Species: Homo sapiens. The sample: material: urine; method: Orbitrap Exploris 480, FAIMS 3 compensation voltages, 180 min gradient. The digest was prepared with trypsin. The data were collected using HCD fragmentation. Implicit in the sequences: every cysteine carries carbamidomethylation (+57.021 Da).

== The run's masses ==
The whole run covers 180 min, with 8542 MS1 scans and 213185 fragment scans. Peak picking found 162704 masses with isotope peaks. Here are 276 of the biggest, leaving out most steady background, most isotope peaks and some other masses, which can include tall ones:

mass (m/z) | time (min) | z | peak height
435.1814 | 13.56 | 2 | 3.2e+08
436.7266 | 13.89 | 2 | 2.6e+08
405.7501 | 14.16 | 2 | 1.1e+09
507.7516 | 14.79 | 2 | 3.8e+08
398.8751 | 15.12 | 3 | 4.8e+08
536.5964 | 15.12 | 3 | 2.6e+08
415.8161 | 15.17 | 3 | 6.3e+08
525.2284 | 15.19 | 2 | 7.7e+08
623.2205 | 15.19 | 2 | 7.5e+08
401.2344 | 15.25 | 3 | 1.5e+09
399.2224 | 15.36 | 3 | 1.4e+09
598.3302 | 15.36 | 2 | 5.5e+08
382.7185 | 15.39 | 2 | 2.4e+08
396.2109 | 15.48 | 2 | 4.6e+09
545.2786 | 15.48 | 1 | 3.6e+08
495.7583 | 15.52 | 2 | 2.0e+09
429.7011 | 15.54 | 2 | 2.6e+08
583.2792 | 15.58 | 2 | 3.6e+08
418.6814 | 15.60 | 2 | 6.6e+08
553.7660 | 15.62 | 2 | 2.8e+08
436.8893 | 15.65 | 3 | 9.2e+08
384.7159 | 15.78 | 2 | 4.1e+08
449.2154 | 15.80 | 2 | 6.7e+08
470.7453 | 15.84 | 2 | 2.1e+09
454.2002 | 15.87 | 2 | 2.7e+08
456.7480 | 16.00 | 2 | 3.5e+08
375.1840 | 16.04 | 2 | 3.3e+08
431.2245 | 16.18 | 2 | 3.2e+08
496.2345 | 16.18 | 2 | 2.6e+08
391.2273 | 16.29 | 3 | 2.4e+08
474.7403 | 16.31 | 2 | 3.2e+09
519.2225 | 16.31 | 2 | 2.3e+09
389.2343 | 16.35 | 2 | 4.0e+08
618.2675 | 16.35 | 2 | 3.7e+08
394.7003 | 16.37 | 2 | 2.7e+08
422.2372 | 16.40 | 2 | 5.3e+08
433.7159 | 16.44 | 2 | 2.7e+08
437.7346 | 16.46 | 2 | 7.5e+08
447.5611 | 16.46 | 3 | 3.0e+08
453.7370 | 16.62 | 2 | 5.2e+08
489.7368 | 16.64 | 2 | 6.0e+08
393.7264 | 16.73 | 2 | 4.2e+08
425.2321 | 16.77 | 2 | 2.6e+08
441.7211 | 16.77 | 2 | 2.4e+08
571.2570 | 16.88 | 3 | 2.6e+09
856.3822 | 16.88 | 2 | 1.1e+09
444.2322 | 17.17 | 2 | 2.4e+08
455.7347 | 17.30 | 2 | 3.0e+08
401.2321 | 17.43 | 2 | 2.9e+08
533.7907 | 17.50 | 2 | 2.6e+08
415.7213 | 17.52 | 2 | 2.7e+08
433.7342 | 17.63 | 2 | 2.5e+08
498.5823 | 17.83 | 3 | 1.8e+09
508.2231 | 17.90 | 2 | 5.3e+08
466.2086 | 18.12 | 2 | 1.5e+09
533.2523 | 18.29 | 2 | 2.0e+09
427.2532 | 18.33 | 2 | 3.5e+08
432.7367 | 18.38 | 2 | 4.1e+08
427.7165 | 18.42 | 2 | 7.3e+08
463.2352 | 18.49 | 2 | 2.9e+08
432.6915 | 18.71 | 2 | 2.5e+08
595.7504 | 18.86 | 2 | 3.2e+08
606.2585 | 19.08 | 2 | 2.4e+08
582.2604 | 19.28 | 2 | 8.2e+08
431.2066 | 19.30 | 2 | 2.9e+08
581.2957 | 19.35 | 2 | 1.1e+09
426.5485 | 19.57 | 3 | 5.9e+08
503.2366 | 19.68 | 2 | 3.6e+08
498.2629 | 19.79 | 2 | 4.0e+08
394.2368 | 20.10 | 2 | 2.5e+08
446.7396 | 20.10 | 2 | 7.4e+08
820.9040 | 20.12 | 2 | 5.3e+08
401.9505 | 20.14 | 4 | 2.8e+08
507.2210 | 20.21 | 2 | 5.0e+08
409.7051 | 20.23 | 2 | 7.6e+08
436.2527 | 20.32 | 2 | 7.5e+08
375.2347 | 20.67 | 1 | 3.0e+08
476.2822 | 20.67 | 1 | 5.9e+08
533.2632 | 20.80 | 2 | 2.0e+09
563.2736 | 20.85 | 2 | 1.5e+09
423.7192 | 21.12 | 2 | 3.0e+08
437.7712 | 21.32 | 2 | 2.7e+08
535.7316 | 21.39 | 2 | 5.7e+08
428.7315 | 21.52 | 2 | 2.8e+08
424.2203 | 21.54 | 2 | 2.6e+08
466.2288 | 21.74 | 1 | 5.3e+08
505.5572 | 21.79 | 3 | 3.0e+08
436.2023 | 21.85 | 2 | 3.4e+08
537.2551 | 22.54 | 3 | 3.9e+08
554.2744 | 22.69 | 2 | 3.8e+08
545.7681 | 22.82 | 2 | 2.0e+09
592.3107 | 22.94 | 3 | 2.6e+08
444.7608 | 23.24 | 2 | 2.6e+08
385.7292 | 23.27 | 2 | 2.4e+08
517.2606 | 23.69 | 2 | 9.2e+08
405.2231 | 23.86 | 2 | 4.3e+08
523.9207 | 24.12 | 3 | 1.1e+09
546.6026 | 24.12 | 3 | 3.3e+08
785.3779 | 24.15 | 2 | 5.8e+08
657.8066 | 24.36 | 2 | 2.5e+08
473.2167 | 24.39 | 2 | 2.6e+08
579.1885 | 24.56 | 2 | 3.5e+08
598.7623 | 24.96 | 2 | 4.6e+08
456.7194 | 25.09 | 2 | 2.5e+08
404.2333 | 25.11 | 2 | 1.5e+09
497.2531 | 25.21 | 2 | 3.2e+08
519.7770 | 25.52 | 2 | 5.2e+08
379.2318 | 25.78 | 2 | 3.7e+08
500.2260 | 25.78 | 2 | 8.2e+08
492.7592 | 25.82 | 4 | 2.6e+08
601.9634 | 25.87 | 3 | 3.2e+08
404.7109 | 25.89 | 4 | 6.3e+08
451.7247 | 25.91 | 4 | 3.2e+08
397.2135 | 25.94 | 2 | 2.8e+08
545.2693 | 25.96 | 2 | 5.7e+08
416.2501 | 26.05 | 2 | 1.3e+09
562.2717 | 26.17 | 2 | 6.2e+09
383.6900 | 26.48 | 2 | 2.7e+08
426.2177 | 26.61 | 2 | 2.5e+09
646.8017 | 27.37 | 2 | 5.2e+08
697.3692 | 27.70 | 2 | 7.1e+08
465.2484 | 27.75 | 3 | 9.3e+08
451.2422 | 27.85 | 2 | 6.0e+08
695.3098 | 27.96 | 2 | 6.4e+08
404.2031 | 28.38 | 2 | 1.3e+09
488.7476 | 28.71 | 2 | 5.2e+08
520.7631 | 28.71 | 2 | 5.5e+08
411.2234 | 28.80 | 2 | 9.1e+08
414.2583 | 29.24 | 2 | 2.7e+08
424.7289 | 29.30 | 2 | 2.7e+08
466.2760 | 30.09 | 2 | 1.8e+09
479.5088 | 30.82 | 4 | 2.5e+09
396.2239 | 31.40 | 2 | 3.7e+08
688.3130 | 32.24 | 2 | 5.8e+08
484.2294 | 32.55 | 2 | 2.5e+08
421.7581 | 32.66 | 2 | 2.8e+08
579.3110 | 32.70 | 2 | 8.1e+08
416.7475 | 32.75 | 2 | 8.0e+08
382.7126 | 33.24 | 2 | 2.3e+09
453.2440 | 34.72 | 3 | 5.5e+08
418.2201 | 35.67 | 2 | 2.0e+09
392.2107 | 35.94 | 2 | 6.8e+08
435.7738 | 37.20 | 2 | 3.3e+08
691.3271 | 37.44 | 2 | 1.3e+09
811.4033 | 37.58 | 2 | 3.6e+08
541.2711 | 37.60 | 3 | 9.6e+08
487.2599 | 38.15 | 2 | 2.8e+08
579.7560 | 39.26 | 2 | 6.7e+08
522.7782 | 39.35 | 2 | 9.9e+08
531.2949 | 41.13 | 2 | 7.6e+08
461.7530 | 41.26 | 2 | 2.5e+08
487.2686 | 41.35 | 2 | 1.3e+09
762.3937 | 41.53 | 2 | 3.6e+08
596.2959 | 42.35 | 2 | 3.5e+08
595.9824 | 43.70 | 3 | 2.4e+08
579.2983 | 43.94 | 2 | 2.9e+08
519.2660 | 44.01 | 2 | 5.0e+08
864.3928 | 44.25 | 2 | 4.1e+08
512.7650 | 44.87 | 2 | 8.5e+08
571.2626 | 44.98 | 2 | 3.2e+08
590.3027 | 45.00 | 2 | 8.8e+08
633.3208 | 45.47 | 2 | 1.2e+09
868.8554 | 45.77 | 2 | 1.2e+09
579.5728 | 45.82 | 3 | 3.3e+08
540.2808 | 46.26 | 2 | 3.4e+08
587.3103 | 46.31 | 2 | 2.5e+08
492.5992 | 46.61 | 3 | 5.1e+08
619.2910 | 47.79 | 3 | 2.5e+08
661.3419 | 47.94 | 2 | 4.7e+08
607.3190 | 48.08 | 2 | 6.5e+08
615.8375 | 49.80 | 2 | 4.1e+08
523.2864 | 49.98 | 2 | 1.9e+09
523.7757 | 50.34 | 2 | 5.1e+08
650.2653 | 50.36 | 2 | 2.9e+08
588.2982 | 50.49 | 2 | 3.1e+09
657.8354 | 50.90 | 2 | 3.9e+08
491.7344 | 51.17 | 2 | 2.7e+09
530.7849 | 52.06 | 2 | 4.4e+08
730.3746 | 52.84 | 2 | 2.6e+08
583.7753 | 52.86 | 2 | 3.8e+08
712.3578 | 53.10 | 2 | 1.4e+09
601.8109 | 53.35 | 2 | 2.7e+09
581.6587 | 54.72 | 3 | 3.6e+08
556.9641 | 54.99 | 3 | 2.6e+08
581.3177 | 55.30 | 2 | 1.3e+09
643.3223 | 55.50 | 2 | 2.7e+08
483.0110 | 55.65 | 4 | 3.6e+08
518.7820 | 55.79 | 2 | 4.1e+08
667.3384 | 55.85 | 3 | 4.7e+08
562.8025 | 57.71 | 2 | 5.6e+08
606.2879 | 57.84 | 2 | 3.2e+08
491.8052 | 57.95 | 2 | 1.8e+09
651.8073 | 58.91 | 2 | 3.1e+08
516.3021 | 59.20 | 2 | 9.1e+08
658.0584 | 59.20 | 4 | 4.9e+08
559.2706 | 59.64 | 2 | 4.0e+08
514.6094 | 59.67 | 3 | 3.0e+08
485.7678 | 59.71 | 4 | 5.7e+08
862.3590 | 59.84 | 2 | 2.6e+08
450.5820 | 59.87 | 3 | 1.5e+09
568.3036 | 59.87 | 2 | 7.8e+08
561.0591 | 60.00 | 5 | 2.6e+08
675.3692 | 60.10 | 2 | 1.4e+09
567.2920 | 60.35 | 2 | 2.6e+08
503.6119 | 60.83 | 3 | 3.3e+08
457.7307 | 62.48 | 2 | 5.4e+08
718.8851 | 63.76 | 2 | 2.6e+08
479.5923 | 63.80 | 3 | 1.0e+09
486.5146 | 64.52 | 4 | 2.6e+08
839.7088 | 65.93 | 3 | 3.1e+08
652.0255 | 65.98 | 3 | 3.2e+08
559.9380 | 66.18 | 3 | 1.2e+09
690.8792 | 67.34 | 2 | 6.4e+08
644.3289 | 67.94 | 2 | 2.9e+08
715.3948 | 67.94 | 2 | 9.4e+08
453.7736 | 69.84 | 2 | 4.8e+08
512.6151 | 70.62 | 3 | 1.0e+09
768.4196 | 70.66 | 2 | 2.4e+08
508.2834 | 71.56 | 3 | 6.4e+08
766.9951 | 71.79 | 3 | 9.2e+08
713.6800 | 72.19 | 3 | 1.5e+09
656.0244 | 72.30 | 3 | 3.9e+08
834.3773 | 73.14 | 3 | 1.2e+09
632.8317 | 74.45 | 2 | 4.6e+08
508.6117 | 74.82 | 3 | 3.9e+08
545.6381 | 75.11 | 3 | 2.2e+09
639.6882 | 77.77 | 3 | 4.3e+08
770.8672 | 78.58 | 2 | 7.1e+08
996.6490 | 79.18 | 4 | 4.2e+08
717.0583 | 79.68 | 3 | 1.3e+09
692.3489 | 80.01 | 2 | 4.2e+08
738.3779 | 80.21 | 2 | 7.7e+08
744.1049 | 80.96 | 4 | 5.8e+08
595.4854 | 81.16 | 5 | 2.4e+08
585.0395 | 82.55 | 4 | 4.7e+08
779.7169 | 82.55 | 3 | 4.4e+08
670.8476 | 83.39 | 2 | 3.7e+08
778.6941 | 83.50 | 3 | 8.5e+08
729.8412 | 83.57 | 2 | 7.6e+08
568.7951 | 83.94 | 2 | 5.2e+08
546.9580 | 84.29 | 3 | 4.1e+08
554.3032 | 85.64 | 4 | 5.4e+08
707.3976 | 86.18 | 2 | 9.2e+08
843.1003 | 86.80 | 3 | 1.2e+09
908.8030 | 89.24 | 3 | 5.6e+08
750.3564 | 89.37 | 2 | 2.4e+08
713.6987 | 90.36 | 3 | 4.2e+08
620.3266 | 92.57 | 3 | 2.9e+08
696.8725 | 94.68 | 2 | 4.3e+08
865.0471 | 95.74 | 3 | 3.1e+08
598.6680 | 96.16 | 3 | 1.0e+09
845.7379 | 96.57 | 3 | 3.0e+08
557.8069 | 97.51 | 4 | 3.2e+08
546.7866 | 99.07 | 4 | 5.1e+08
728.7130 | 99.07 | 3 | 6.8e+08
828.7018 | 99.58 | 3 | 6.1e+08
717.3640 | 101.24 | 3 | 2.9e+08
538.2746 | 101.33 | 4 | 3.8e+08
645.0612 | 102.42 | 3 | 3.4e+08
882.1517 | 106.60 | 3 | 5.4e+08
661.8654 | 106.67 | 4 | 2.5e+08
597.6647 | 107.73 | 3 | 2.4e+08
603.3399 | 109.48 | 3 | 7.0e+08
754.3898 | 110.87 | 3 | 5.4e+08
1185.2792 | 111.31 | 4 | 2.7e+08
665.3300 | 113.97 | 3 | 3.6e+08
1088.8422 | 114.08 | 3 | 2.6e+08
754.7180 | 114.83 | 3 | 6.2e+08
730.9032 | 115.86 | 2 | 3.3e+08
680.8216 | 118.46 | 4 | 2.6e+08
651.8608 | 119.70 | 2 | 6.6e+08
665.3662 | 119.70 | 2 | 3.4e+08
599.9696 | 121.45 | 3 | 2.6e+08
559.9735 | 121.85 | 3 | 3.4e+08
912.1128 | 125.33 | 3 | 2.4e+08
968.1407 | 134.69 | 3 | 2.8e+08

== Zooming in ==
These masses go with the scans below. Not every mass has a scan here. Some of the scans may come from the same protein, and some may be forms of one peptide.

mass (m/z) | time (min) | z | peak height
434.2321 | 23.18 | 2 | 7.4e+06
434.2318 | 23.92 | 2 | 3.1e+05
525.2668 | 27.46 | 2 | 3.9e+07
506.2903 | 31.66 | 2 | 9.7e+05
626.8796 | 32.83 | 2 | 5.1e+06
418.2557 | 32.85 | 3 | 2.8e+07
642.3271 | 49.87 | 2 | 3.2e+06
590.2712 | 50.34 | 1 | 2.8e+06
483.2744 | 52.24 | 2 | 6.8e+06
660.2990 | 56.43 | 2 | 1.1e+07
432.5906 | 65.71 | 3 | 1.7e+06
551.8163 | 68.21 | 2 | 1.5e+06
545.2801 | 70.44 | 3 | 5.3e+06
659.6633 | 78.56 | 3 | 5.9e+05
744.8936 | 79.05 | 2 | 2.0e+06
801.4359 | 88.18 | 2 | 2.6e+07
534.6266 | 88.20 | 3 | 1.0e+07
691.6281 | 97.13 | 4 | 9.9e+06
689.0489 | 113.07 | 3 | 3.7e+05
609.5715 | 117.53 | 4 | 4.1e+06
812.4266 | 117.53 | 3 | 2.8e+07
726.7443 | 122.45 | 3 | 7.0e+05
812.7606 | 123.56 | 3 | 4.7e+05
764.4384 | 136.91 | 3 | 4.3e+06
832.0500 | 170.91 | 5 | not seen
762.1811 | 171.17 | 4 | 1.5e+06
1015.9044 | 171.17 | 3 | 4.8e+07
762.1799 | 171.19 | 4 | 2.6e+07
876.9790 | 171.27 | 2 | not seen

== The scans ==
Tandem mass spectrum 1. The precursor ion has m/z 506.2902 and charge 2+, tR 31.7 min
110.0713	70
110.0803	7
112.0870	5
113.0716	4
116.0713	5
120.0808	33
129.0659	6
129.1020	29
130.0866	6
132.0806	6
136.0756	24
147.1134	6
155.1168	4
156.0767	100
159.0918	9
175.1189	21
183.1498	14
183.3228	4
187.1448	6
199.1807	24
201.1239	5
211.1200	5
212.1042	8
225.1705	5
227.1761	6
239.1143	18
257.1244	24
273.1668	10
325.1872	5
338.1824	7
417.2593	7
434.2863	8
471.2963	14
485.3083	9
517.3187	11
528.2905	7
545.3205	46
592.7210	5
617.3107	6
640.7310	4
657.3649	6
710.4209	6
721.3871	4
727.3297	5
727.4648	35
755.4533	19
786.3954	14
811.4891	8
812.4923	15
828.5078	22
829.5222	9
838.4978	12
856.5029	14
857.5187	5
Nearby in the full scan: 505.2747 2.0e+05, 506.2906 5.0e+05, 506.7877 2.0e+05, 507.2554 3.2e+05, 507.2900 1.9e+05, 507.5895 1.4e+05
Leading candidate: RLFQPLTH (90%)
Source protein: Carboxypeptidase N subunit 2 (CPN2, P22792)
Annotated peaks:
156.08  y1
110.07  immonium H
545.32  b4
727.46  a6
120.08  immonium F
257.12  y2
828.51  a7
755.45  b6
239.11  y2-H2O
856.50  b7
838.50  b7-H2O
273.17  b4^2
528.29  b4-NH3
417.26  b3
112.09  immonium R-NH3

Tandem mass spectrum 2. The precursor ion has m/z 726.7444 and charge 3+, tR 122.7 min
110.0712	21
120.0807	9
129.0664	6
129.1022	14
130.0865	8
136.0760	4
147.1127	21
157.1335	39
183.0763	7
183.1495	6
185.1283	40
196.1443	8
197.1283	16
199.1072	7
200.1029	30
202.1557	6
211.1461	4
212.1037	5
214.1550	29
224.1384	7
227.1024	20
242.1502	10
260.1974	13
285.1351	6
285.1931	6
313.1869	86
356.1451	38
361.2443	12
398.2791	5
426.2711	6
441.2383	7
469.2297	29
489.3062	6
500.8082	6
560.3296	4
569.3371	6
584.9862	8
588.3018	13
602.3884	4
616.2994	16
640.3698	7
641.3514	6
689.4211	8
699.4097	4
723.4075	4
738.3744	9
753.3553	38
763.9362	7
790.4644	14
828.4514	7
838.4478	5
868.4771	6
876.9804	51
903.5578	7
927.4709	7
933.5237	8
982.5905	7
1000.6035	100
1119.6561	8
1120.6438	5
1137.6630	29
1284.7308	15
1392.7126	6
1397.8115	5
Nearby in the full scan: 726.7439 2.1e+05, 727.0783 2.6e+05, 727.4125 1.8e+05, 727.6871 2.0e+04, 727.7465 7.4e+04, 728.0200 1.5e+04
Leading candidate: LAQLPEELFHPLTSLQTLK (99%)
Source protein: Carboxypeptidase N subunit 2 (CPN2, P22792)
Annotated peaks:
1000.60  y9
313.19  b3
876.98  y15^2
185.13  b2
157.13  a2
753.36  int PEELFH
356.15  int PEE
200.10  int AQ
1137.66  y10
469.23  int LPEE
214.16  int QL-CO
147.11  y1
110.07  immonium H
227.10  int PE
616.30  int PEELF
1284.73  y11
129.10  y1-H2O
790.46  y7
260.20  y2
361.24  y3
242.15  int QL
120.08  immonium F
933.52  y16^2
1119.66  y10-H2O
130.09  y1-NH3
689.42  y6
903.56  y8
199.11  int PE-CO
828.45  y14^2
640.37  int PLTSLQ
763.94  y13^2
982.59  y9-H2O
426.27  b4
569.34  y10^2
183.15  int LP-CO
285.19  a3
868.48  y15-NH3^2
489.31  y4
500.81  y9^2
285.14  int FH
1120.64  y10-NH3
1397.81  y12
398.28  a4
602.39  y5
699.41  y12^2
211.15  int LP
560.33  y10-H2O^2

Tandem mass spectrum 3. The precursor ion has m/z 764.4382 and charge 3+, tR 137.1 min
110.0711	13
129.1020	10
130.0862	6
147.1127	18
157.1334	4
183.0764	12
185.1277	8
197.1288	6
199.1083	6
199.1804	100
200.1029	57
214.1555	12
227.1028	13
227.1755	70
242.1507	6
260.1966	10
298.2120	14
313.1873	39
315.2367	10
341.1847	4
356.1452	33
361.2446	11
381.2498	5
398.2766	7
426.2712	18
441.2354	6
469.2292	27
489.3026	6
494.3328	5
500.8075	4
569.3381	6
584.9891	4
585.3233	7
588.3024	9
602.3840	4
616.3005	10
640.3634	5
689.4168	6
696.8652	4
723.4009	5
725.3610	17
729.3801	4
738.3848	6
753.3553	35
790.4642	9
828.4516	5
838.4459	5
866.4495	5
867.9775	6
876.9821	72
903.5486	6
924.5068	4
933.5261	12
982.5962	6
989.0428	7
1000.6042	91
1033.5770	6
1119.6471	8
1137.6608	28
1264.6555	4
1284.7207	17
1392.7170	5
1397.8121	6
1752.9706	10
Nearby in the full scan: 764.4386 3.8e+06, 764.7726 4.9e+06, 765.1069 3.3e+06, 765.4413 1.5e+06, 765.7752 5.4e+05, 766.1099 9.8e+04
Against scan 2, the neutral mass is about 113.08 Da heavier. Recurring here: that scan's y9^2, y10, y10^2, y11, y12, y14^2, y15^2 and y16^2. Moved by the same mass: that scan's b2 to 298.21 (b3 here), b3 to 426.27 (b4 here).
Leading candidate: LLAQLPEELFHPLTSLQTLK (99%)
Source protein: Carboxypeptidase N subunit 2 (CPN2, P22792)
Annotated peaks:
199.18  a2
1000.60  y9
876.98  y15^2
227.18  b2
200.10  int AQ
313.19  int LAQ
753.36  int PEELFH
356.15  int PEE
1137.66  y10
469.23  int LPEE
426.27  b4
147.11  y1
1284.72  y11
298.21  b3
227.10  int PE
110.07  immonium H
933.53  y16^2
214.16  int QL-CO
361.24  y3
616.30  int PEELF
260.20  y2
129.10  y1-H2O
790.46  y7
1119.65  y10-H2O
185.13  int LA
989.04  y17-NH3^2
398.28  a4
242.15  int QL
569.34  y10^2
130.09  y1-NH3
489.30  y4
1397.81  y12
903.55  y8
199.11  int PE-CO
867.98  y15-H2O^2
689.42  y6
982.60  y9-H2O
640.36  int PLTSLQ
828.45  y14^2
602.38  y5
157.13  int LA-CO
924.51  y16-H2O^2
500.81  y9^2

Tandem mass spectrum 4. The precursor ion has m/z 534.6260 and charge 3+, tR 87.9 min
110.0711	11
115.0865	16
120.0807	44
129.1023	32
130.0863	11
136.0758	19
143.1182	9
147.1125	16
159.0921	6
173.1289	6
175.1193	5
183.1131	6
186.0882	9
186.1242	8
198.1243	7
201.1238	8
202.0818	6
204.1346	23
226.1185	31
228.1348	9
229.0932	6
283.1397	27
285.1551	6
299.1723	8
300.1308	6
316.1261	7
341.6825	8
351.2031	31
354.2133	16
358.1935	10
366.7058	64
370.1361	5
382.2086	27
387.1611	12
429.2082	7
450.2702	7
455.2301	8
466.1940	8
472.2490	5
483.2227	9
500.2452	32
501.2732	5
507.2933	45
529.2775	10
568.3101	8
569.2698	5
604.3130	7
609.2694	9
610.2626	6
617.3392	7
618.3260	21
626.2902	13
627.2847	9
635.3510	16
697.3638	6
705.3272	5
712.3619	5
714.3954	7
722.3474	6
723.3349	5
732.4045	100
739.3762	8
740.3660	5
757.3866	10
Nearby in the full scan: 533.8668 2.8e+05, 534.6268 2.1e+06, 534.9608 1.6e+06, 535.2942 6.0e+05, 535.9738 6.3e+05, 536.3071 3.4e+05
Leading candidate: LSNNALSGLPQGVFGK (99%)
Source protein: Carboxypeptidase N subunit 2 (CPN2, P22792)
Annotated peaks:
732.40  y7
366.71  y7^2
507.29  y5
120.08  immonium F
500.25  b5
129.10  y1-H2O
226.12  int PQ
351.20  y3
283.14  int PQG
382.21  int PQGV
204.13  y2
618.33  y6-NH3
635.35  y6
147.11  y1
387.16  int SNNA
130.09  y1-NH3
529.28  int PQGVF
358.19  y7-NH3^2
757.39  b8
186.09  int NA
483.22  b5-NH3
299.17  int NAL
201.12  b2
186.12  y2-H2O
739.38  b8-H2O
429.21  b4
316.13  int SNN
198.12  int PQ-CO
450.27  y4
173.13  a2
229.09  int NN
285.16  int QGV
202.08  int SN
183.11  b2-H2O
300.13  int NNA
472.25  a5

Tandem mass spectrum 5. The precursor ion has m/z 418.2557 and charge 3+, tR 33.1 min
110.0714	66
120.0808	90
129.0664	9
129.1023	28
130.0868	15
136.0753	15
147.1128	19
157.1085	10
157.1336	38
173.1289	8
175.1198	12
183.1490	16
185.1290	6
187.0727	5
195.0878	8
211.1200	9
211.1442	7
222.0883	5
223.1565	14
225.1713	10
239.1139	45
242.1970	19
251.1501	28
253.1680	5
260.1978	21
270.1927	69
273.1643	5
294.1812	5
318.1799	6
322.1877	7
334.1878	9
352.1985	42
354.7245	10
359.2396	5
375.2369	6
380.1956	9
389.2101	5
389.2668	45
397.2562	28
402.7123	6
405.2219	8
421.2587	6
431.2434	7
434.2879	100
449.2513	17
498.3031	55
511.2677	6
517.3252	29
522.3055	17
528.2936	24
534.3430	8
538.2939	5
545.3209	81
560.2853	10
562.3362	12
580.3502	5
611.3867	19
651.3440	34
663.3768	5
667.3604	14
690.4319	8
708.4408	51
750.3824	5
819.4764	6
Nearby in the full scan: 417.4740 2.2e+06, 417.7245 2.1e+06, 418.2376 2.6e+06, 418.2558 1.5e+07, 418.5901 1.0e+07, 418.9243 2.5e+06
Relative to scan 1, this peptide measures about 241.18 Da heavier. The peaks in common include scan 1's b4 and b4^2. Shifted by that mass: scan 1's y1 to 397.26 (y3 here), y2 to 498.30 (y4 here).
Leading candidate: RLFQPLTHLK (99%)
Source protein: Carboxypeptidase N subunit 2 (CPN2, P22792)
Annotated peaks:
120.08  immonium F
545.32  b4
270.19  b2
110.07  immonium H
498.30  y4
708.44  y6
389.27  a3
239.11  int TH
352.20  int LTH
517.33  a4
397.26  y3
129.10  y1-H2O
251.15  int HL
528.29  b4-NH3
260.20  y2
242.20  a2
147.11  y1
611.39  y5
449.25  int PLTH
183.15  int PL-CO
130.09  y1-NH3
223.16  int HL-CO
562.34  int PLTHL
354.72  y6^2
211.12  int TH-CO
334.19  int LTH-H2O
690.43  y6-H2O
211.14  int PL
819.48  y7-NH3
273.16  b4^2
253.17  b2-NH3

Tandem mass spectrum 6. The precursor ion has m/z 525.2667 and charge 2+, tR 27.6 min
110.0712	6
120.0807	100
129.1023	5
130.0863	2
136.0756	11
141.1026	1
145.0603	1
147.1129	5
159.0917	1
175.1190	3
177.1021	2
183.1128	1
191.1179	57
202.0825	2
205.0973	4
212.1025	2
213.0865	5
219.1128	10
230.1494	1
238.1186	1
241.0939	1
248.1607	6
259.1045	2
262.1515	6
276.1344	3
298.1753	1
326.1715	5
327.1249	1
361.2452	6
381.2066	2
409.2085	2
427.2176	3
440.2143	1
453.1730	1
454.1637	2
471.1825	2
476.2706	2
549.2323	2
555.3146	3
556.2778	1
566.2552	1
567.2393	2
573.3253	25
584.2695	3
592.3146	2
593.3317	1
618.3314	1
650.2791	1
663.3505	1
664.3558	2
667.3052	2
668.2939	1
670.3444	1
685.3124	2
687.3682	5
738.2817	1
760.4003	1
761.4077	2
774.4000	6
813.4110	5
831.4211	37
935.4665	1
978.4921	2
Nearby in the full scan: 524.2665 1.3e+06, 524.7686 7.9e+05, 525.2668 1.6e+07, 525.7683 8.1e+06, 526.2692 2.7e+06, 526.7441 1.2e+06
Leading candidate: AFGSNPN[+0.9840]LTK (99%)
Source protein: Carboxypeptidase N subunit 2 (CPN2, P22792)
Annotated peaks:
120.08  immonium F
191.12  a2
831.42  y8
573.33  y5
219.11  b2
774.40  y7
361.25  y3
248.16  y2
147.11  y1
129.10  y1-H2O
687.37  y6
326.17  int PN[+0.9840]L
213.09  int PN[+0.9840]
813.41  y8-H2O
205.10  int FG
427.22  int PN[+0.9840]LT
555.31  y5-H2O
276.13  b3
130.09  y1-NH3
259.10  int GSN
177.10  int FG-CO
476.27  y4
202.08  int SN
212.10  int NP
978.49  y9
145.06  int GS
230.15  y2-H2O
440.21  int NPN[+0.9840]L
241.09  int GSN-H2O
670.34  y6-NH3

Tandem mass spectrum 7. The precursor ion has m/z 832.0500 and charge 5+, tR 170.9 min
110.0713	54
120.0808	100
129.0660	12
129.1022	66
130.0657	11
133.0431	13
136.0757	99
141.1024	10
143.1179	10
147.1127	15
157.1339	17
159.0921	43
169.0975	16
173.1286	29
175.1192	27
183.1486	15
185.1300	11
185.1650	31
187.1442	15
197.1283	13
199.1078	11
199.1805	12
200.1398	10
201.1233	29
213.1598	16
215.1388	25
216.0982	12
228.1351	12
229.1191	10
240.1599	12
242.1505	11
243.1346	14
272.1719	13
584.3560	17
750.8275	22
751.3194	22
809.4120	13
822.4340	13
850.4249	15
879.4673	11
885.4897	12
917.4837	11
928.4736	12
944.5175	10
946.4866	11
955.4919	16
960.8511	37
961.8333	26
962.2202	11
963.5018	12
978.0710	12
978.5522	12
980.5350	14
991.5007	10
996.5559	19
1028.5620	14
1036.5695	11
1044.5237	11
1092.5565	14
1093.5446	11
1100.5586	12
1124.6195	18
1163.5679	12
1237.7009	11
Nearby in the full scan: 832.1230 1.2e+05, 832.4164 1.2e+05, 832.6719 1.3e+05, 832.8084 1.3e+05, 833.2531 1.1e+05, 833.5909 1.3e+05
Leading candidate: LTLNFNM[+15.9949]LEALPEGLFQHLAALESLHLQGNQLQALPR (90%)
Source protein: Carboxypeptidase N subunit 2 (CPN2, P22792)
Annotated peaks:
120.08  immonium F
110.07  immonium H
960.85  y26^3
175.12  y1
215.14  b2
996.56  y9
1124.62  y10
584.36  y5
187.14  a2
850.42  b7
1092.56  b9
197.13  b2-H2O
272.17  y2
1163.57  b10
885.49  y24^3
963.50  b8
1237.70  y11
1036.57  y19^2
946.49  b8-NH3
944.52  y17^2

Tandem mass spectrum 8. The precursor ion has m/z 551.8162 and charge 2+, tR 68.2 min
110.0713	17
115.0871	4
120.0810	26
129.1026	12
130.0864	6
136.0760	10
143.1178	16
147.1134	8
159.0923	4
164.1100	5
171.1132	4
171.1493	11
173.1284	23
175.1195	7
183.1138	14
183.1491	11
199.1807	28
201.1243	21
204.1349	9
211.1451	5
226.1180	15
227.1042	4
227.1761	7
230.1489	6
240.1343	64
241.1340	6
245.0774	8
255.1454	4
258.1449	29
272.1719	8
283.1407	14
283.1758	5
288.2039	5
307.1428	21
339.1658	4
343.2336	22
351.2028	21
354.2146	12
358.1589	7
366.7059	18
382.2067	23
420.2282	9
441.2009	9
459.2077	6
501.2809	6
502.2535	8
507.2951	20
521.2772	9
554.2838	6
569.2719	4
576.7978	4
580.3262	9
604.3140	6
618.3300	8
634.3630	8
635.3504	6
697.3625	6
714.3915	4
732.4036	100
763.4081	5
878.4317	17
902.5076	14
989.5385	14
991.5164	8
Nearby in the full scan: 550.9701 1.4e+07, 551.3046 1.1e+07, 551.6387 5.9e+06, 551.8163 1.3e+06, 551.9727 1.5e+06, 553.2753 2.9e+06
Against scan 4, the neutral mass is about 499.24 Da lighter. Shared peaks include scan 4's b2, y1, y2, y3, y5, y6, y7 and y7^2. Shifted by that mass: that scan's b8 to 258.14 (b3 here).
Leading candidate: LSGLPQGVFGK (99%)
Source protein: Carboxypeptidase N subunit 2 (CPN2, P22792)
Annotated peaks:
732.40  y7
240.13  b3-H2O
258.14  b3
120.08  immonium F
173.13  a2
382.21  int PQGV
351.20  y3
201.12  b2
507.30  y5
366.71  y7^2
143.12  int GL-CO
226.12  int PQ
902.51  y9
283.14  int PQG
989.54  y10
183.11  b2-H2O
129.10  y1-H2O
183.15  int LP-CO
204.13  y2
618.33  y6-NH3
147.11  y1
635.35  y6
130.09  y1-NH3
230.15  a3
211.15  int LP
171.11  int GL

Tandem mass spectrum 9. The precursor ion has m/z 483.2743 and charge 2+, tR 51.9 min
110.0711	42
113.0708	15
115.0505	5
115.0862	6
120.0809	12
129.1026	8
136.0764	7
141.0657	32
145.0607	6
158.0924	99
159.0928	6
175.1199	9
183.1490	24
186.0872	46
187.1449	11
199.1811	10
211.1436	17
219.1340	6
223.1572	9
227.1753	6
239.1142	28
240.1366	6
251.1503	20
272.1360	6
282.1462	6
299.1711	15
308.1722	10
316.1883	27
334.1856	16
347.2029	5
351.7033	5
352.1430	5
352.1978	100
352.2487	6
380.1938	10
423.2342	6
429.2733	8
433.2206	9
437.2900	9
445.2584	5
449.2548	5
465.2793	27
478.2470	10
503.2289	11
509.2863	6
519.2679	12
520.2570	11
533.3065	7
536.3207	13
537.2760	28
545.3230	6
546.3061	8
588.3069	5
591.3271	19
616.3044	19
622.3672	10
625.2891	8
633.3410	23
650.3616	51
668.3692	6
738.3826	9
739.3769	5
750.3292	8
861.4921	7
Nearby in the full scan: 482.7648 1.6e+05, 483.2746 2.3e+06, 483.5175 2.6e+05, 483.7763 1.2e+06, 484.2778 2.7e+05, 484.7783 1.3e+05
Leading candidate: NAITHLPLS (98%)
Source protein: Carboxypeptidase N subunit 2 (CPN2, P22792)
Annotated peaks:
352.20  int ITH
158.09  a2
650.36  b6
186.09  b2
110.07  immonium H
537.28  b5
316.19  y3
465.28  int ITHL
633.34  b6-NH3
334.19  int ITH-H2O
299.17  b3
519.27  b5-H2O
622.37  a6
429.27  y4
509.29  a5
423.23  int AITH
282.15  b3-NH3
219.13  y2

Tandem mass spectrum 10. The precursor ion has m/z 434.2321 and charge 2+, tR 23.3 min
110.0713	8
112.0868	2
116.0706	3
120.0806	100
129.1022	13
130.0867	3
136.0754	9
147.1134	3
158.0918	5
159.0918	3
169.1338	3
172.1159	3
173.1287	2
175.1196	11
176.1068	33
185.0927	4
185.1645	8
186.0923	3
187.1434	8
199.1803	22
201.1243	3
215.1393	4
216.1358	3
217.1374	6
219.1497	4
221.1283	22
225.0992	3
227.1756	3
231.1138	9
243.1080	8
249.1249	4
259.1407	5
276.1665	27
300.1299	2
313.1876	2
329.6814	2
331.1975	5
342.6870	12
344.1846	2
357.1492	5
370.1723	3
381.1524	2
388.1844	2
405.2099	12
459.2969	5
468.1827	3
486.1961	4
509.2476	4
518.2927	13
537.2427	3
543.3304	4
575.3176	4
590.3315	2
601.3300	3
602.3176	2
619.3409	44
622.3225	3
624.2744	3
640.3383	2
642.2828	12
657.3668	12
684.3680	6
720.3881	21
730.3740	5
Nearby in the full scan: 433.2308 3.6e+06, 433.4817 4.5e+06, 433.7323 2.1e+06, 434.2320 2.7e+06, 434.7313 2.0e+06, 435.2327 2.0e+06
Leading candidate: FTTLETR (99%)
Source protein: Carboxypeptidase N subunit 2 (CPN2, P22792)
Annotated peaks:
120.08  immonium F
619.34  y5
276.17  y2
221.13  a2
720.39  y6
518.29  y4
405.21  y3
175.12  y1
231.11  b2-H2O
187.14  int TL-CO
259.14  y2-NH3
158.09  y1-NH3
249.12  b2
215.14  int TL
601.33  y5-H2O
344.18  int TLE
602.32  y5-NH3
388.18  y3-NH3
112.09  immonium R-NH3

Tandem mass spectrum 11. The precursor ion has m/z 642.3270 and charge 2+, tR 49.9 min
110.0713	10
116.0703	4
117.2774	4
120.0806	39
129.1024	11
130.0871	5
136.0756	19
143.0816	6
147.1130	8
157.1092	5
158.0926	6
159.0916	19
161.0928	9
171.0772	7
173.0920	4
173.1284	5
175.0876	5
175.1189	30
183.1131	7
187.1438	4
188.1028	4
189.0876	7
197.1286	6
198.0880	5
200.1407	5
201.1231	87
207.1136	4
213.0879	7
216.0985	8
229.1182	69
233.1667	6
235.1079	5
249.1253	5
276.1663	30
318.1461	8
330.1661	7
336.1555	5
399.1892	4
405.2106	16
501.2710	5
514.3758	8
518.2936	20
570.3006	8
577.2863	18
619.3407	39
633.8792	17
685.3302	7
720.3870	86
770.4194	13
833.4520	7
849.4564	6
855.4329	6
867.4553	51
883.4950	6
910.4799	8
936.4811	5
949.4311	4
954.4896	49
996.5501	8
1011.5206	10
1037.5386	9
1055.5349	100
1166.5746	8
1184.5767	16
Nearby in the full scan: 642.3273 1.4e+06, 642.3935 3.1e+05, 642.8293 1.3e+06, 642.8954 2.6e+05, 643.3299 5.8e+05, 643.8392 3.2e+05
Relative to scan 10, the neutral mass is about 416.19 Da heavier. The peaks in common include scan 10's y1, y2, y3, y4, y5 and y6.
Leading candidate: VETSFTTLETR (99%)
Source protein: Carboxypeptidase N subunit 2 (CPN2, P22792)
Annotated peaks:
1055.53  y9
201.12  a2
720.39  y6
229.12  b2
867.46  y7
954.49  y8
120.08  immonium F
619.34  y5
175.12  y1
276.17  y2
518.29  y4
1184.58  y10
405.21  y3
161.09  int TS-CO
1166.57  y10-H2O
318.15  int TSF-H2O
171.08  int TS-H2O
189.09  int TS
330.17  b3
158.09  y1-NH3
936.48  y8-H2O
157.11  y1-H2O
235.11  int SF
249.13  int FT
336.16  int TSF
501.27  y4-NH3
399.19  b4-H2O
207.11  int SF-CO

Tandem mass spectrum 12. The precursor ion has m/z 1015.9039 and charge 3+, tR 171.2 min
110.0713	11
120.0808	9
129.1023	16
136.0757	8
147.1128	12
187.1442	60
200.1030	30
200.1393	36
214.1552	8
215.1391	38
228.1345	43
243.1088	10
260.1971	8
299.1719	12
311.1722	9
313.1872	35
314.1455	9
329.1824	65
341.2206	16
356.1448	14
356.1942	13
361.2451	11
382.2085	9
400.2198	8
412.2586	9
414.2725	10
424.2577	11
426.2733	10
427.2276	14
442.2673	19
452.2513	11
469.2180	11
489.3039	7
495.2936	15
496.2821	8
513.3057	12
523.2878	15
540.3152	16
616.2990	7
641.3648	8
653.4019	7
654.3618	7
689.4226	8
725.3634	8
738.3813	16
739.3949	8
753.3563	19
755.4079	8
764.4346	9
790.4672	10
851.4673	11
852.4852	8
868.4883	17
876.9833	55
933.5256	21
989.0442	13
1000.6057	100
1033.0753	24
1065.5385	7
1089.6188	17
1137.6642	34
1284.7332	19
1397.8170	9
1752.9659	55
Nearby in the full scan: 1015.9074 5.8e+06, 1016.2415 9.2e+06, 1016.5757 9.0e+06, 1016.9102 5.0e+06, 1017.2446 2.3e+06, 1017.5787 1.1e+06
Relative to scan 3, this peptide measures about 754.40 Da heavier. Shared peaks include scan 3's y6, y7, y9, y10, y11, y12, y15^2 and y16^2.
Leading candidate: TLNLAQNLLAQLPEELFHPLTSLQTLK (99%)
Source protein: Carboxypeptidase N subunit 2 (CPN2, P22792)
Annotated peaks:
1000.61  y9
329.18  b3
187.14  a2
876.98  y15^2
1752.97  y15
228.13  int LN
215.14  b2
200.14  int LN-CO
313.19  int LAQ
1137.66  y10
200.10  int AQ
1033.08  y18^2
933.53  y16^2
442.27  b4
753.36  int PEELFH
1284.73  y11
868.49  b8
1089.62  y19^2
738.38  b7-NH3
341.22  int LNL
129.10  y1-H2O
495.29  b5-H2O
427.23  int NLAQ
356.14  int PEE
989.04  y17-NH3^2
356.19  int QNL
513.31  b5
147.11  y1
299.17  int NLA
361.25  y3
110.07  immonium H
851.47  b8-NH3
424.26  b4-H2O
790.47  y7
414.27  a4
243.11  int QN
426.27  int LLAQ
314.15  int AQN
1397.82  y12
412.26  int LNLA
120.08  immonium F
311.17  b3-H2O
641.36  b6
689.42  y6
496.28  b5-NH3
260.20  y2
755.41  b7
616.30  int PEELF
489.30  y4

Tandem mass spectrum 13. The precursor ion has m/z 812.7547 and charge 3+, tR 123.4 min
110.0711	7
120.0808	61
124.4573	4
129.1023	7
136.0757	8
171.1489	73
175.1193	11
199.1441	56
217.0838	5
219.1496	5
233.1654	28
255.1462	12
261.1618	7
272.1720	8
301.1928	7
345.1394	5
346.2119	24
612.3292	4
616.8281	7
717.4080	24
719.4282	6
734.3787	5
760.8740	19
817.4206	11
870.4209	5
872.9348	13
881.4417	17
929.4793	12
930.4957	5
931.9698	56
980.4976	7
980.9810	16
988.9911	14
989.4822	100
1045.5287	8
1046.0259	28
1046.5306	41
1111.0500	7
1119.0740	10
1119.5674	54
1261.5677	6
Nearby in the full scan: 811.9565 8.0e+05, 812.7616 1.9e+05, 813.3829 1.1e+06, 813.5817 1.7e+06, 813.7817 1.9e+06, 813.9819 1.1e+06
Leading candidate: VVFLN[+0.9840]TQLCQFRPDAFGGLPR (98%)
Source protein: Carboxypeptidase N subunit 2 (CPN2, P22792)
Annotated peaks:
989.48  y17^2
171.15  a2
120.08  immonium F
199.14  b2
931.97  y16^2
1119.57  y19^2
1046.53  y18^2 M+1
1046.03  y18^2
233.17  int FL-CO
717.41  y7
346.21  b3
760.87  y13^2
881.44  y15^2
980.98  y17-NH3^2
988.99  b17-H2O^2
872.93  y15-NH3^2
255.15  y2-NH3
929.48  y9
175.12  y1
817.42  y14^2
272.17  y2
616.83  y11^2
1111.05  y19-NH3^2
261.16  int FL
345.14  int N[+0.9840]TQ
217.08  int N[+0.9840]T

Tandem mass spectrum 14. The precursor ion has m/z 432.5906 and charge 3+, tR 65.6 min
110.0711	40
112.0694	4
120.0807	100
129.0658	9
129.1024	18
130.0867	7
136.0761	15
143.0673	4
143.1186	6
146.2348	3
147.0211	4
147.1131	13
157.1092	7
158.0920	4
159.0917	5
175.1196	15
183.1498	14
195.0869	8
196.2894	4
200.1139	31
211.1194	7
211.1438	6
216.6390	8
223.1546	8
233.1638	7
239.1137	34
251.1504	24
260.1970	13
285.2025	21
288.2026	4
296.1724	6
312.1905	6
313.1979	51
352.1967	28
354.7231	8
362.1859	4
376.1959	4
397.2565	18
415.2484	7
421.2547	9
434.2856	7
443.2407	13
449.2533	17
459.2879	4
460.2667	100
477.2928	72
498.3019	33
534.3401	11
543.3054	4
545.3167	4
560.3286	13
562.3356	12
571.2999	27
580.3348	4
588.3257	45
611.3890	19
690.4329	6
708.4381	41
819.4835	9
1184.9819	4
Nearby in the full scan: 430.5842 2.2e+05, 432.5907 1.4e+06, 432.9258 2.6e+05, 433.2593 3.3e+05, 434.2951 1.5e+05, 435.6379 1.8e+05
Relative to scan 5, this peptide measures about 43.00 Da heavier. Shared peaks include that scan's y1, y2, y3, y4, y5, y6 and y6^2. Shifted by that mass: that scan's b2 to 313.20, b4 to 588.33.
Leading candidate: [+43.0058]-RLFQPLTHLK (90%)
Source protein: Carboxypeptidase N subunit 2 (CPN2, P22792)
Annotated peaks:
120.08  immonium F
460.27  b3
313.20  b2
588.33  b4
708.44  y6
110.07  immonium H
239.11  int TH
498.30  y4
200.11  b1
352.20  int LTH
571.30  b4-NH3
251.15  int HL
285.20  a2
611.39  y5
129.10  y1-H2O
397.26  y3
449.25  int PLTH
183.15  int PL-CO
260.20  y2
560.33  a4
443.24  b3-NH3
147.11  y1
562.34  int PLTHL
354.72  y6^2
223.15  int HL-CO
211.12  int TH-CO
130.09  y1-NH3
211.14  int PL
312.19  int PLT
296.17  b2-NH3
690.43  y6-H2O

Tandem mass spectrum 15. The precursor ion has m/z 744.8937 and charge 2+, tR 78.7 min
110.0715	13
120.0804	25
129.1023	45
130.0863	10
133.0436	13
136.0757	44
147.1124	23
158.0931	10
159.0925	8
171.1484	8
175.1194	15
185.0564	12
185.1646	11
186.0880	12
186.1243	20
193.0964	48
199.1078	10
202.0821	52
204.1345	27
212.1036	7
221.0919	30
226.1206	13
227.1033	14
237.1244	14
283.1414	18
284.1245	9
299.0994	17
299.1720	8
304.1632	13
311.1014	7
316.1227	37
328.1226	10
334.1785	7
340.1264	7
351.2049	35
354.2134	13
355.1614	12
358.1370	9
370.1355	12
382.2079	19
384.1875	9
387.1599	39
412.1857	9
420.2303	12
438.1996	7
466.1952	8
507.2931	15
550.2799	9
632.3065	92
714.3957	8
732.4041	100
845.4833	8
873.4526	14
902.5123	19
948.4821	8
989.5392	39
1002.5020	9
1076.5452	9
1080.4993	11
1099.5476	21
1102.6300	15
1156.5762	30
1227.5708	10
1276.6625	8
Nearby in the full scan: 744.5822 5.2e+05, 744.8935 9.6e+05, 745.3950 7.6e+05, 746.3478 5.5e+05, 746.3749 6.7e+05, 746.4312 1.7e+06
Relative to scan 4, the neutral mass is about 113.08 Da lighter. Recurring here: scan 4's y1, y2, y3, y5 and y7. Moved by the same mass: scan 4's b4 to 316.12 (b3 here), b5 to 387.16 (b4 here).
Leading candidate: SNNALSGLPQGVFGK (99%)
Source protein: Carboxypeptidase N subunit 2 (CPN2, P22792)
Annotated peaks:
732.40  y7
202.08  b2
129.10  y1-H2O
989.54  y10
387.16  b4
316.12  b3
351.20  y3
204.13  y2
120.08  immonium F
147.11  y1
186.12  y2-H2O
382.21  int PQGV
902.51  y9
283.14  int PQG
299.10  b3-NH3
507.29  y5
1102.63  y11
304.16  int GVF
226.12  int PQ
185.06  b2-NH3
186.09  int NA
370.14  b4-NH3
158.09  int NA-CO
130.09  y1-NH3
299.17  int NAL
845.48  y8
334.18  y3-NH3

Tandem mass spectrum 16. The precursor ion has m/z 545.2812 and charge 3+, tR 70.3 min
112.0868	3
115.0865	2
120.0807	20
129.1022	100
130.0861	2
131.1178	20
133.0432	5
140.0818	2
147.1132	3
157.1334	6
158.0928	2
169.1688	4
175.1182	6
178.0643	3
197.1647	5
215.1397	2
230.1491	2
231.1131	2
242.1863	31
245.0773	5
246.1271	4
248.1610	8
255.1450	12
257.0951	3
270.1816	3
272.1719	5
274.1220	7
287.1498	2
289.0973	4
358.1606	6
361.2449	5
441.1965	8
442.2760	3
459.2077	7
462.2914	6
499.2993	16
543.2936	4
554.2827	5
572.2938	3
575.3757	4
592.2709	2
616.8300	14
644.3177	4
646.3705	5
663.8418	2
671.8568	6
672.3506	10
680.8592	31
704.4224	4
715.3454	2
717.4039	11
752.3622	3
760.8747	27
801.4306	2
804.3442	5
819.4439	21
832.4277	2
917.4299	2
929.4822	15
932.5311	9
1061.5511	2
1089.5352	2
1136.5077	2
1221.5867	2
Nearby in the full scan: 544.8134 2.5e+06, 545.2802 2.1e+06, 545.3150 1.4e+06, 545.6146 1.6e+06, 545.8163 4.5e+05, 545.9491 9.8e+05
Compared with scan 13, the neutral mass is about 802.42 Da lighter. Shared peaks include scan 13's y1, y2, y7, y9, y11^2 and y13^2.
Leading candidate: LCQFRPDAFGGLPR (99%)
Source protein: Carboxypeptidase N subunit 2 (CPN2, P22792)
Annotated peaks:
680.86  y12^2
760.87  y13^2
120.08  immonium F
499.30  y5
929.48  y9
616.83  y11^2
255.15  y2-NH3
717.40  y7
672.35  y12-NH3^2
274.12  b2
175.12  y1
671.86  y12-H2O^2
272.17  y2
646.37  y6
133.04  immonium C(cam)
246.13  a2
543.29  y10^2
752.36  y13-NH3^2
442.28  y4
112.09  immonium R-NH3
917.43  b7
832.43  y8
158.09  y1-NH3

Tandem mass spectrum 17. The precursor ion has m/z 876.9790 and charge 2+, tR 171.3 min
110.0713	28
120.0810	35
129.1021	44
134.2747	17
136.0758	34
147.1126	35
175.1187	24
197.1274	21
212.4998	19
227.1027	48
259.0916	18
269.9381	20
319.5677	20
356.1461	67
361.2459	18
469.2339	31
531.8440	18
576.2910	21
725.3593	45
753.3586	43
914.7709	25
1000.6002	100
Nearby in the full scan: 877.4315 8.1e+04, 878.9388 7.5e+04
Relative to scan 2, this peptide measures about 425.27 Da lighter. Recurring here: scan 2's y1, y3 and y9.
Leading candidate: PEELFHPLTSLQTLK (99%)
Source protein: Carboxypeptidase N subunit 2 (CPN2, P22792)
Annotated peaks:
1000.60  y9
356.15  b3
227.10  b2
725.36  a6
129.10  y1-H2O
753.36  b6
147.11  y1
120.08  immonium F
469.23  b4
110.07  immonium H
576.29  b10^2
361.25  y3
259.09  int EE

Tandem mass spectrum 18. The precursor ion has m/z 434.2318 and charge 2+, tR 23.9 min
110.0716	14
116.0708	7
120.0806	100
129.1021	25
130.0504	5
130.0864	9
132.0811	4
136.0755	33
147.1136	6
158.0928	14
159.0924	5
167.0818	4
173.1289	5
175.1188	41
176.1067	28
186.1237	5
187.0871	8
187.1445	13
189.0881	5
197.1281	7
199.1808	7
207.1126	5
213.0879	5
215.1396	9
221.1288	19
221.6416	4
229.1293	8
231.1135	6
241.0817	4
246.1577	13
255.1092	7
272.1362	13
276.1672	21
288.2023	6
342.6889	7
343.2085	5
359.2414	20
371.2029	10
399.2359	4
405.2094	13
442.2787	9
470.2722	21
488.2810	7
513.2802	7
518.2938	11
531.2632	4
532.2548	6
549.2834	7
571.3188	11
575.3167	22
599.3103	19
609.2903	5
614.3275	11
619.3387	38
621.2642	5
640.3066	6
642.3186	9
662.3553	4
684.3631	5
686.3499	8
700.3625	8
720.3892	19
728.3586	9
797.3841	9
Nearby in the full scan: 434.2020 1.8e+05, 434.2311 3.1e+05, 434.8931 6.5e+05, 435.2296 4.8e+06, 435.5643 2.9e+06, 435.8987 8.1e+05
Same precursor as scan 10. The peaks in common include scan 10's y1, y2, y3, y4, y5 and y6.
Leading candidate: FTTLETR (99%)
Source protein: Carboxypeptidase N subunit 2 (CPN2, P22792)
Annotated peaks:
120.08  immonium F
175.12  y1
619.34  y5
276.17  y2
720.39  y6
221.13  a2
158.09  y1-NH3
405.21  y3
518.29  y4
231.11  b2-H2O

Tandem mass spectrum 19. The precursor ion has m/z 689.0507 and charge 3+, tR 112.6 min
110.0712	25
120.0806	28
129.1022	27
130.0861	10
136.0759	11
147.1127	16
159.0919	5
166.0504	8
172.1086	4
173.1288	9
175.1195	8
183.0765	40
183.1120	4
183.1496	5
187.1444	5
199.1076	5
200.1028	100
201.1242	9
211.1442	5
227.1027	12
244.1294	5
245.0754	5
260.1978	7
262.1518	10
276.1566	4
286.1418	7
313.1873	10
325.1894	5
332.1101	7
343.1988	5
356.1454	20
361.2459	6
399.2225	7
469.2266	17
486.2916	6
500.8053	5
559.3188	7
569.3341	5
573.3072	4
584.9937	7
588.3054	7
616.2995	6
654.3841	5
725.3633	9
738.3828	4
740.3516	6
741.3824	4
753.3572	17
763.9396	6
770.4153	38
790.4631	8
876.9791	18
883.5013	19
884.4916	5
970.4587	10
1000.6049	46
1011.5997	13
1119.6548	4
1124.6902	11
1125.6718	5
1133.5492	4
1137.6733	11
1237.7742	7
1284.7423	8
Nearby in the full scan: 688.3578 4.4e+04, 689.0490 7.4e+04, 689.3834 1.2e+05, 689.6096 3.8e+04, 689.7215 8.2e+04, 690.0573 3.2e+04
Against scan 2, the neutral mass is about 113.08 Da lighter. Shared peaks include scan 2's y7, y9, y9^2, y10, y10^2, y11, y13^2 and y15^2. Shifted by that mass: that scan's b3 to 200.10 (b2 here), b4 to 313.19 (b3 here).
Leading candidate: AQLPEELFHPLTSLQTLK (99%)
Source protein: Carboxypeptidase N subunit 2 (CPN2, P22792)
Annotated peaks:
200.10  b2
1000.60  y9
183.08  b2-NH3
120.08  immonium F
129.10  y1-H2O
110.07  immonium H
356.15  int PEE
876.98  y15^2
753.36  int PEELFH
469.23  int LPEE
147.11  y1
227.10  int PE
1137.67  y10
313.19  b3
130.09  y1-NH3
201.12  int SL
173.13  int SL-CO
1284.74  y11
790.46  y7
260.20  y2
584.99  y15^3
399.22  int PLTS
763.94  y13^2
616.30  int PEELF
361.25  y3
199.11  int PE-CO
211.14  int LP
325.19  int LQT-H2O
569.33  y10^2
183.15  int LP-CO
500.81  y9^2
343.20  int LQT
183.11  int SL-H2O
1119.65  y10-H2O
172.11  a2

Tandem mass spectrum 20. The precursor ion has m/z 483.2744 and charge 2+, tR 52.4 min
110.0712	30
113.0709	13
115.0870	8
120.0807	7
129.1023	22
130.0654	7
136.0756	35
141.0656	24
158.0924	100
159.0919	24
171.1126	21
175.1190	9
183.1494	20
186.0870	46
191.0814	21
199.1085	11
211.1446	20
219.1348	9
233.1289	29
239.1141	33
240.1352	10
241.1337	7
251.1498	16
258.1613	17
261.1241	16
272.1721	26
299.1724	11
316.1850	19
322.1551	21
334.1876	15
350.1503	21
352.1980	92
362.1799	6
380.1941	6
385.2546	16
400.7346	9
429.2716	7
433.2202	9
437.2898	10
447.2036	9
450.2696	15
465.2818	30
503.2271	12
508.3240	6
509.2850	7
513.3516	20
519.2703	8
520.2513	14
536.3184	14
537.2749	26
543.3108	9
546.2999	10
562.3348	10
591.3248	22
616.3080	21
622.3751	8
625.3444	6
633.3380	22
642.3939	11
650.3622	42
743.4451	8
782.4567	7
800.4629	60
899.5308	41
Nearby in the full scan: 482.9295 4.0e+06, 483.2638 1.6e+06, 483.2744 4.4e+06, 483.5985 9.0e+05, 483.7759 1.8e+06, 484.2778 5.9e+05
Same precursor as scan 9. Recurring here: that scan's b2, b3, b5, b6, y2, y3 and y4.
Leading candidate: NAITHLPLS (98%)
Source protein: Carboxypeptidase N subunit 2 (CPN2, P22792)
Annotated peaks:
158.09  a2
352.20  int ITH
186.09  b2
650.36  b6
110.07  immonium H
465.28  int ITHL
537.27  b5
633.34  b6-NH3
316.19  y3
334.19  y6^2
520.25  b5-NH3
299.17  b3
219.13  y2
519.27  b5-H2O
509.29  a5
429.27  y4

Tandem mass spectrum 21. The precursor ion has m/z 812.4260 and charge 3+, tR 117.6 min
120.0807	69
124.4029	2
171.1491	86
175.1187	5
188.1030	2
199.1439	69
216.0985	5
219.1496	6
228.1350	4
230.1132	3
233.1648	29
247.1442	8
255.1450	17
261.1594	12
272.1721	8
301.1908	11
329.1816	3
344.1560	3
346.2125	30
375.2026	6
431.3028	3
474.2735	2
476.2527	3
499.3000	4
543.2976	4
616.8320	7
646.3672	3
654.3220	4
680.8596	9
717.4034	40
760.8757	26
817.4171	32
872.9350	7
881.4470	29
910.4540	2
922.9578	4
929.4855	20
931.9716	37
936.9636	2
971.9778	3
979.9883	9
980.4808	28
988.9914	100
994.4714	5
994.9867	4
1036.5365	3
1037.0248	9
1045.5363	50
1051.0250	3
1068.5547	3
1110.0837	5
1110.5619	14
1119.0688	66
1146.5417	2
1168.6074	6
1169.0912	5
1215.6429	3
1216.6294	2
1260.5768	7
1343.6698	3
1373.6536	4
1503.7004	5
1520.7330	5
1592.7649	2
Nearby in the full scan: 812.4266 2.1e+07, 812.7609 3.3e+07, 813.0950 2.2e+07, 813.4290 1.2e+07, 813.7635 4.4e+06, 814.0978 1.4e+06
Compared with scan 13, this peptide measures about 0.99 Da lighter. Recurring here: that scan's y2, y7, y9, y11^2, y13^2, y14^2, y15^2 and y16^2. Moved by the same mass, divided by the ion's charge: that scan's y17^2 to 988.99, y18^2 to 1045.54, y19^2 to 1119.07.
Leading candidate: VVFLNTQLCQFRPDAFGGLPR (99%)
Source protein: Carboxypeptidase N subunit 2 (CPN2, P22792)
Annotated peaks:
988.99  y17^2
171.15  a2
120.08  immonium F
199.14  b2
1119.07  y19^2
1045.54  y18^2
717.40  y7
931.97  y16^2
817.42  y14^2
346.21  b3
233.16  int FL-CO
881.45  y15^2
980.48  y17-NH3^2
760.88  y13^2
929.49  y9
255.15  y2-NH3
1110.56  y19-NH3^2
261.16  int FL
1037.02  y18-NH3^2
680.86  y12^2
979.99  y17-H2O^2
272.17  y2
247.14  int VF
616.83  y11^2
872.94  y15-NH3^2
219.15  int VF-CO
1168.61  y20^2
375.20  int FLN
1520.73  y13
216.10  int NT
175.12  y1
543.30  y10^2
499.30  y5
922.96  y16-H2O^2
228.14  int LN
1068.55  y10-NH3
1036.54  y18-H2O^2
646.37  y6
329.18  int LNT
476.25  int FLNT
344.16  int NTQ
230.11  int TQ
474.27  int VFLN
188.10  int NT-CO

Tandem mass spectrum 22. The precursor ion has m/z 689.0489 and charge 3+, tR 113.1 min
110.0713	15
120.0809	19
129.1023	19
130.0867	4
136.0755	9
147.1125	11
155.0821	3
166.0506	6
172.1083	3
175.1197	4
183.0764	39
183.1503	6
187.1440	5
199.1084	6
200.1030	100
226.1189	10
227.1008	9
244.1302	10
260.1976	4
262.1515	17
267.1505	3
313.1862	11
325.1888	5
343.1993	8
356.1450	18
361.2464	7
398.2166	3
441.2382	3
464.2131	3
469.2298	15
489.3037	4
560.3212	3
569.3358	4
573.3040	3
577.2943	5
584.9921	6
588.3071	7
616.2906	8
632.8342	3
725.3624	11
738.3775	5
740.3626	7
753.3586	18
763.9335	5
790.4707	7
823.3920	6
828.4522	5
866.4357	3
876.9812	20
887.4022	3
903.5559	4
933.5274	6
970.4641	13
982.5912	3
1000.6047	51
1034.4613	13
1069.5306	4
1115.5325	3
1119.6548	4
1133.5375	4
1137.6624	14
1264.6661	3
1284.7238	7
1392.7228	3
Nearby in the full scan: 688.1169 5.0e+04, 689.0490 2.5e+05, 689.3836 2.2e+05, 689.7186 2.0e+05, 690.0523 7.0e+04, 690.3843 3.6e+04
The same precursor as scan 19. The peaks in common include scan 19's y7, y9, y10, y10^2, y11, y13^2, y15^2 and y15^3.
Leading candidate: AQLPEELFHPLTSLQTLK (99%)
Source protein: Carboxypeptidase N subunit 2 (CPN2, P22792)
Annotated peaks:
200.10  b2
1000.60  y9
183.08  b2-NH3
876.98  y15^2
120.08  immonium F
129.10  y1-H2O
753.36  int PEELFH
356.15  int PEE
110.07  immonium H
469.23  int LPEE
1137.66  y10
313.19  b3
147.11  y1
227.10  int PE
343.20  int LQT
1284.72  y11
790.47  y7
361.25  y3
584.99  y15^3
199.11  int PE-CO
933.53  y16^2
828.45  y14^2
325.19  int LQT-H2O
763.93  y13^2
569.34  y10^2
1119.65  y10-H2O
903.56  y8
489.30  y4
260.20  y2
130.09  y1-NH3
982.59  y9-H2O
172.11  a2
398.22  int LFH
560.32  y10-H2O^2

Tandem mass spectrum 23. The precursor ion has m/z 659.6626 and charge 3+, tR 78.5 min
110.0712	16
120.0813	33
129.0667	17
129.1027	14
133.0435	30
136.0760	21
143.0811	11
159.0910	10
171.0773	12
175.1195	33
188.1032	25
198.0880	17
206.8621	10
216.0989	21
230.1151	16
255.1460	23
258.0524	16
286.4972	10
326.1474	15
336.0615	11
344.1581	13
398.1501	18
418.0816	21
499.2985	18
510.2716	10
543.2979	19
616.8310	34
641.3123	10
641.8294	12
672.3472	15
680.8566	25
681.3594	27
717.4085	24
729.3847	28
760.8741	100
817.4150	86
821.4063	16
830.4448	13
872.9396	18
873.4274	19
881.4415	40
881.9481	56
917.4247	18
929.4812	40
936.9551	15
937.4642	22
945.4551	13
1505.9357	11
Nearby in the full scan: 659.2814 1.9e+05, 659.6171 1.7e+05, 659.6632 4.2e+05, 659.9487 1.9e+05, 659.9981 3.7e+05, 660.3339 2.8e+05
Relative to scan 16, this peptide measures about 343.14 Da heavier. Recurring here: that scan's y1, y5, y7, y9, y10^2, y11^2, y12^2 and y13^2.
Leading candidate: NTQLCQFRPDAFGGLPR (99%)
Source protein: Carboxypeptidase N subunit 2 (CPN2, P22792)
Annotated peaks:
760.87  y13^2
817.42  y14^2
881.95  y15^2 M+1
881.44  y15^2
929.48  y9
616.83  y11^2
120.08  immonium F
175.12  y1
133.04  immonium C(cam)
681.36  y12^2 M+1
680.86  y12^2
188.10  a2
717.41  y7
255.15  y2-NH3
216.10  b2
543.30  y10^2
499.30  y5
872.94  y15-NH3^2
198.09  b2-H2O
230.12  int TQ
672.35  y12-NH3^2
326.15  b3-H2O
344.16  b3

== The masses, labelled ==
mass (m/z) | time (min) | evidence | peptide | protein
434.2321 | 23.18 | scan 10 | FTTLETR | CPN2
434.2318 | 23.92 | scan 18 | FTTLETR | CPN2
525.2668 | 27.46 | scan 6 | AFGSNPN[+0.9840]LTK | CPN2
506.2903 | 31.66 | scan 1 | RLFQPLTH | CPN2
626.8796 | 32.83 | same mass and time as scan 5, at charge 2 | RLFQPLTHLK | CPN2
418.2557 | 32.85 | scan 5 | RLFQPLTHLK | CPN2
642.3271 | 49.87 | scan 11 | VETSFTTLETR | CPN2
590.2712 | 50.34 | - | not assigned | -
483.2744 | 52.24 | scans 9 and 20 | NAITHLPLS | CPN2
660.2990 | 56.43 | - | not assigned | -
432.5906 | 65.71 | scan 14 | [+43.0058]-RLFQPLTHLK | CPN2
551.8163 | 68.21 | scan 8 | LSGLPQGVFGK | CPN2
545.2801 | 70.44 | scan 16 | LCQFRPDAFGGLPR | CPN2
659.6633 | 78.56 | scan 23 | NTQLCQFRPDAFGGLPR | CPN2
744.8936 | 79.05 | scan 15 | SNNALSGLPQGVFGK | CPN2
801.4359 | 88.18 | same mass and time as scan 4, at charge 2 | LSNNALSGLPQGVFGK | CPN2
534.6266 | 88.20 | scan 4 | LSNNALSGLPQGVFGK | CPN2
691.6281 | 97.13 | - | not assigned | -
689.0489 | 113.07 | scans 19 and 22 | AQLPEELFHPLTSLQTLK | CPN2
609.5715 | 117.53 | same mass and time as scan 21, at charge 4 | VVFLNTQLCQFRPDAFGGLPR | CPN2
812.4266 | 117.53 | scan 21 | VVFLNTQLCQFRPDAFGGLPR | CPN2
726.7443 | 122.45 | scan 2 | LAQLPEELFHPLTSLQTLK | CPN2
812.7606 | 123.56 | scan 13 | VVFLN[+0.9840]TQLCQFRPDAFGGLPR | CPN2
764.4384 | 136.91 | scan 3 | LLAQLPEELFHPLTSLQTLK | CPN2
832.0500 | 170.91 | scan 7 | LTLNFNM[+15.9949]LEALPEGLFQHLAALESLHLQGNQLQALPR | CPN2
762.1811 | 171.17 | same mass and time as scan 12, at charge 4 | TLNLAQNLLAQLPEELFHPLTSLQTLK | CPN2
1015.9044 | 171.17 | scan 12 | TLNLAQNLLAQLPEELFHPLTSLQTLK | CPN2
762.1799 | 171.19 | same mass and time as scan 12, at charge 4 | TLNLAQNLLAQLPEELFHPLTSLQTLK | CPN2
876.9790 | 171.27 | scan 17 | PEELFHPLTSLQTLK | CPN2

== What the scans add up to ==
- Scans 1, 2, 3, 4, 5, 6, 7, 8, 9, 10, 11, 12, 13, 14, 15, 16, 17, 18, 19, 20, 21, 22 and 23: 18 peptides of Carboxypeptidase N subunit 2 (CPN2, P22792). These scans cover residues 57-98, 126-215 and 251-259 of its 545 residues.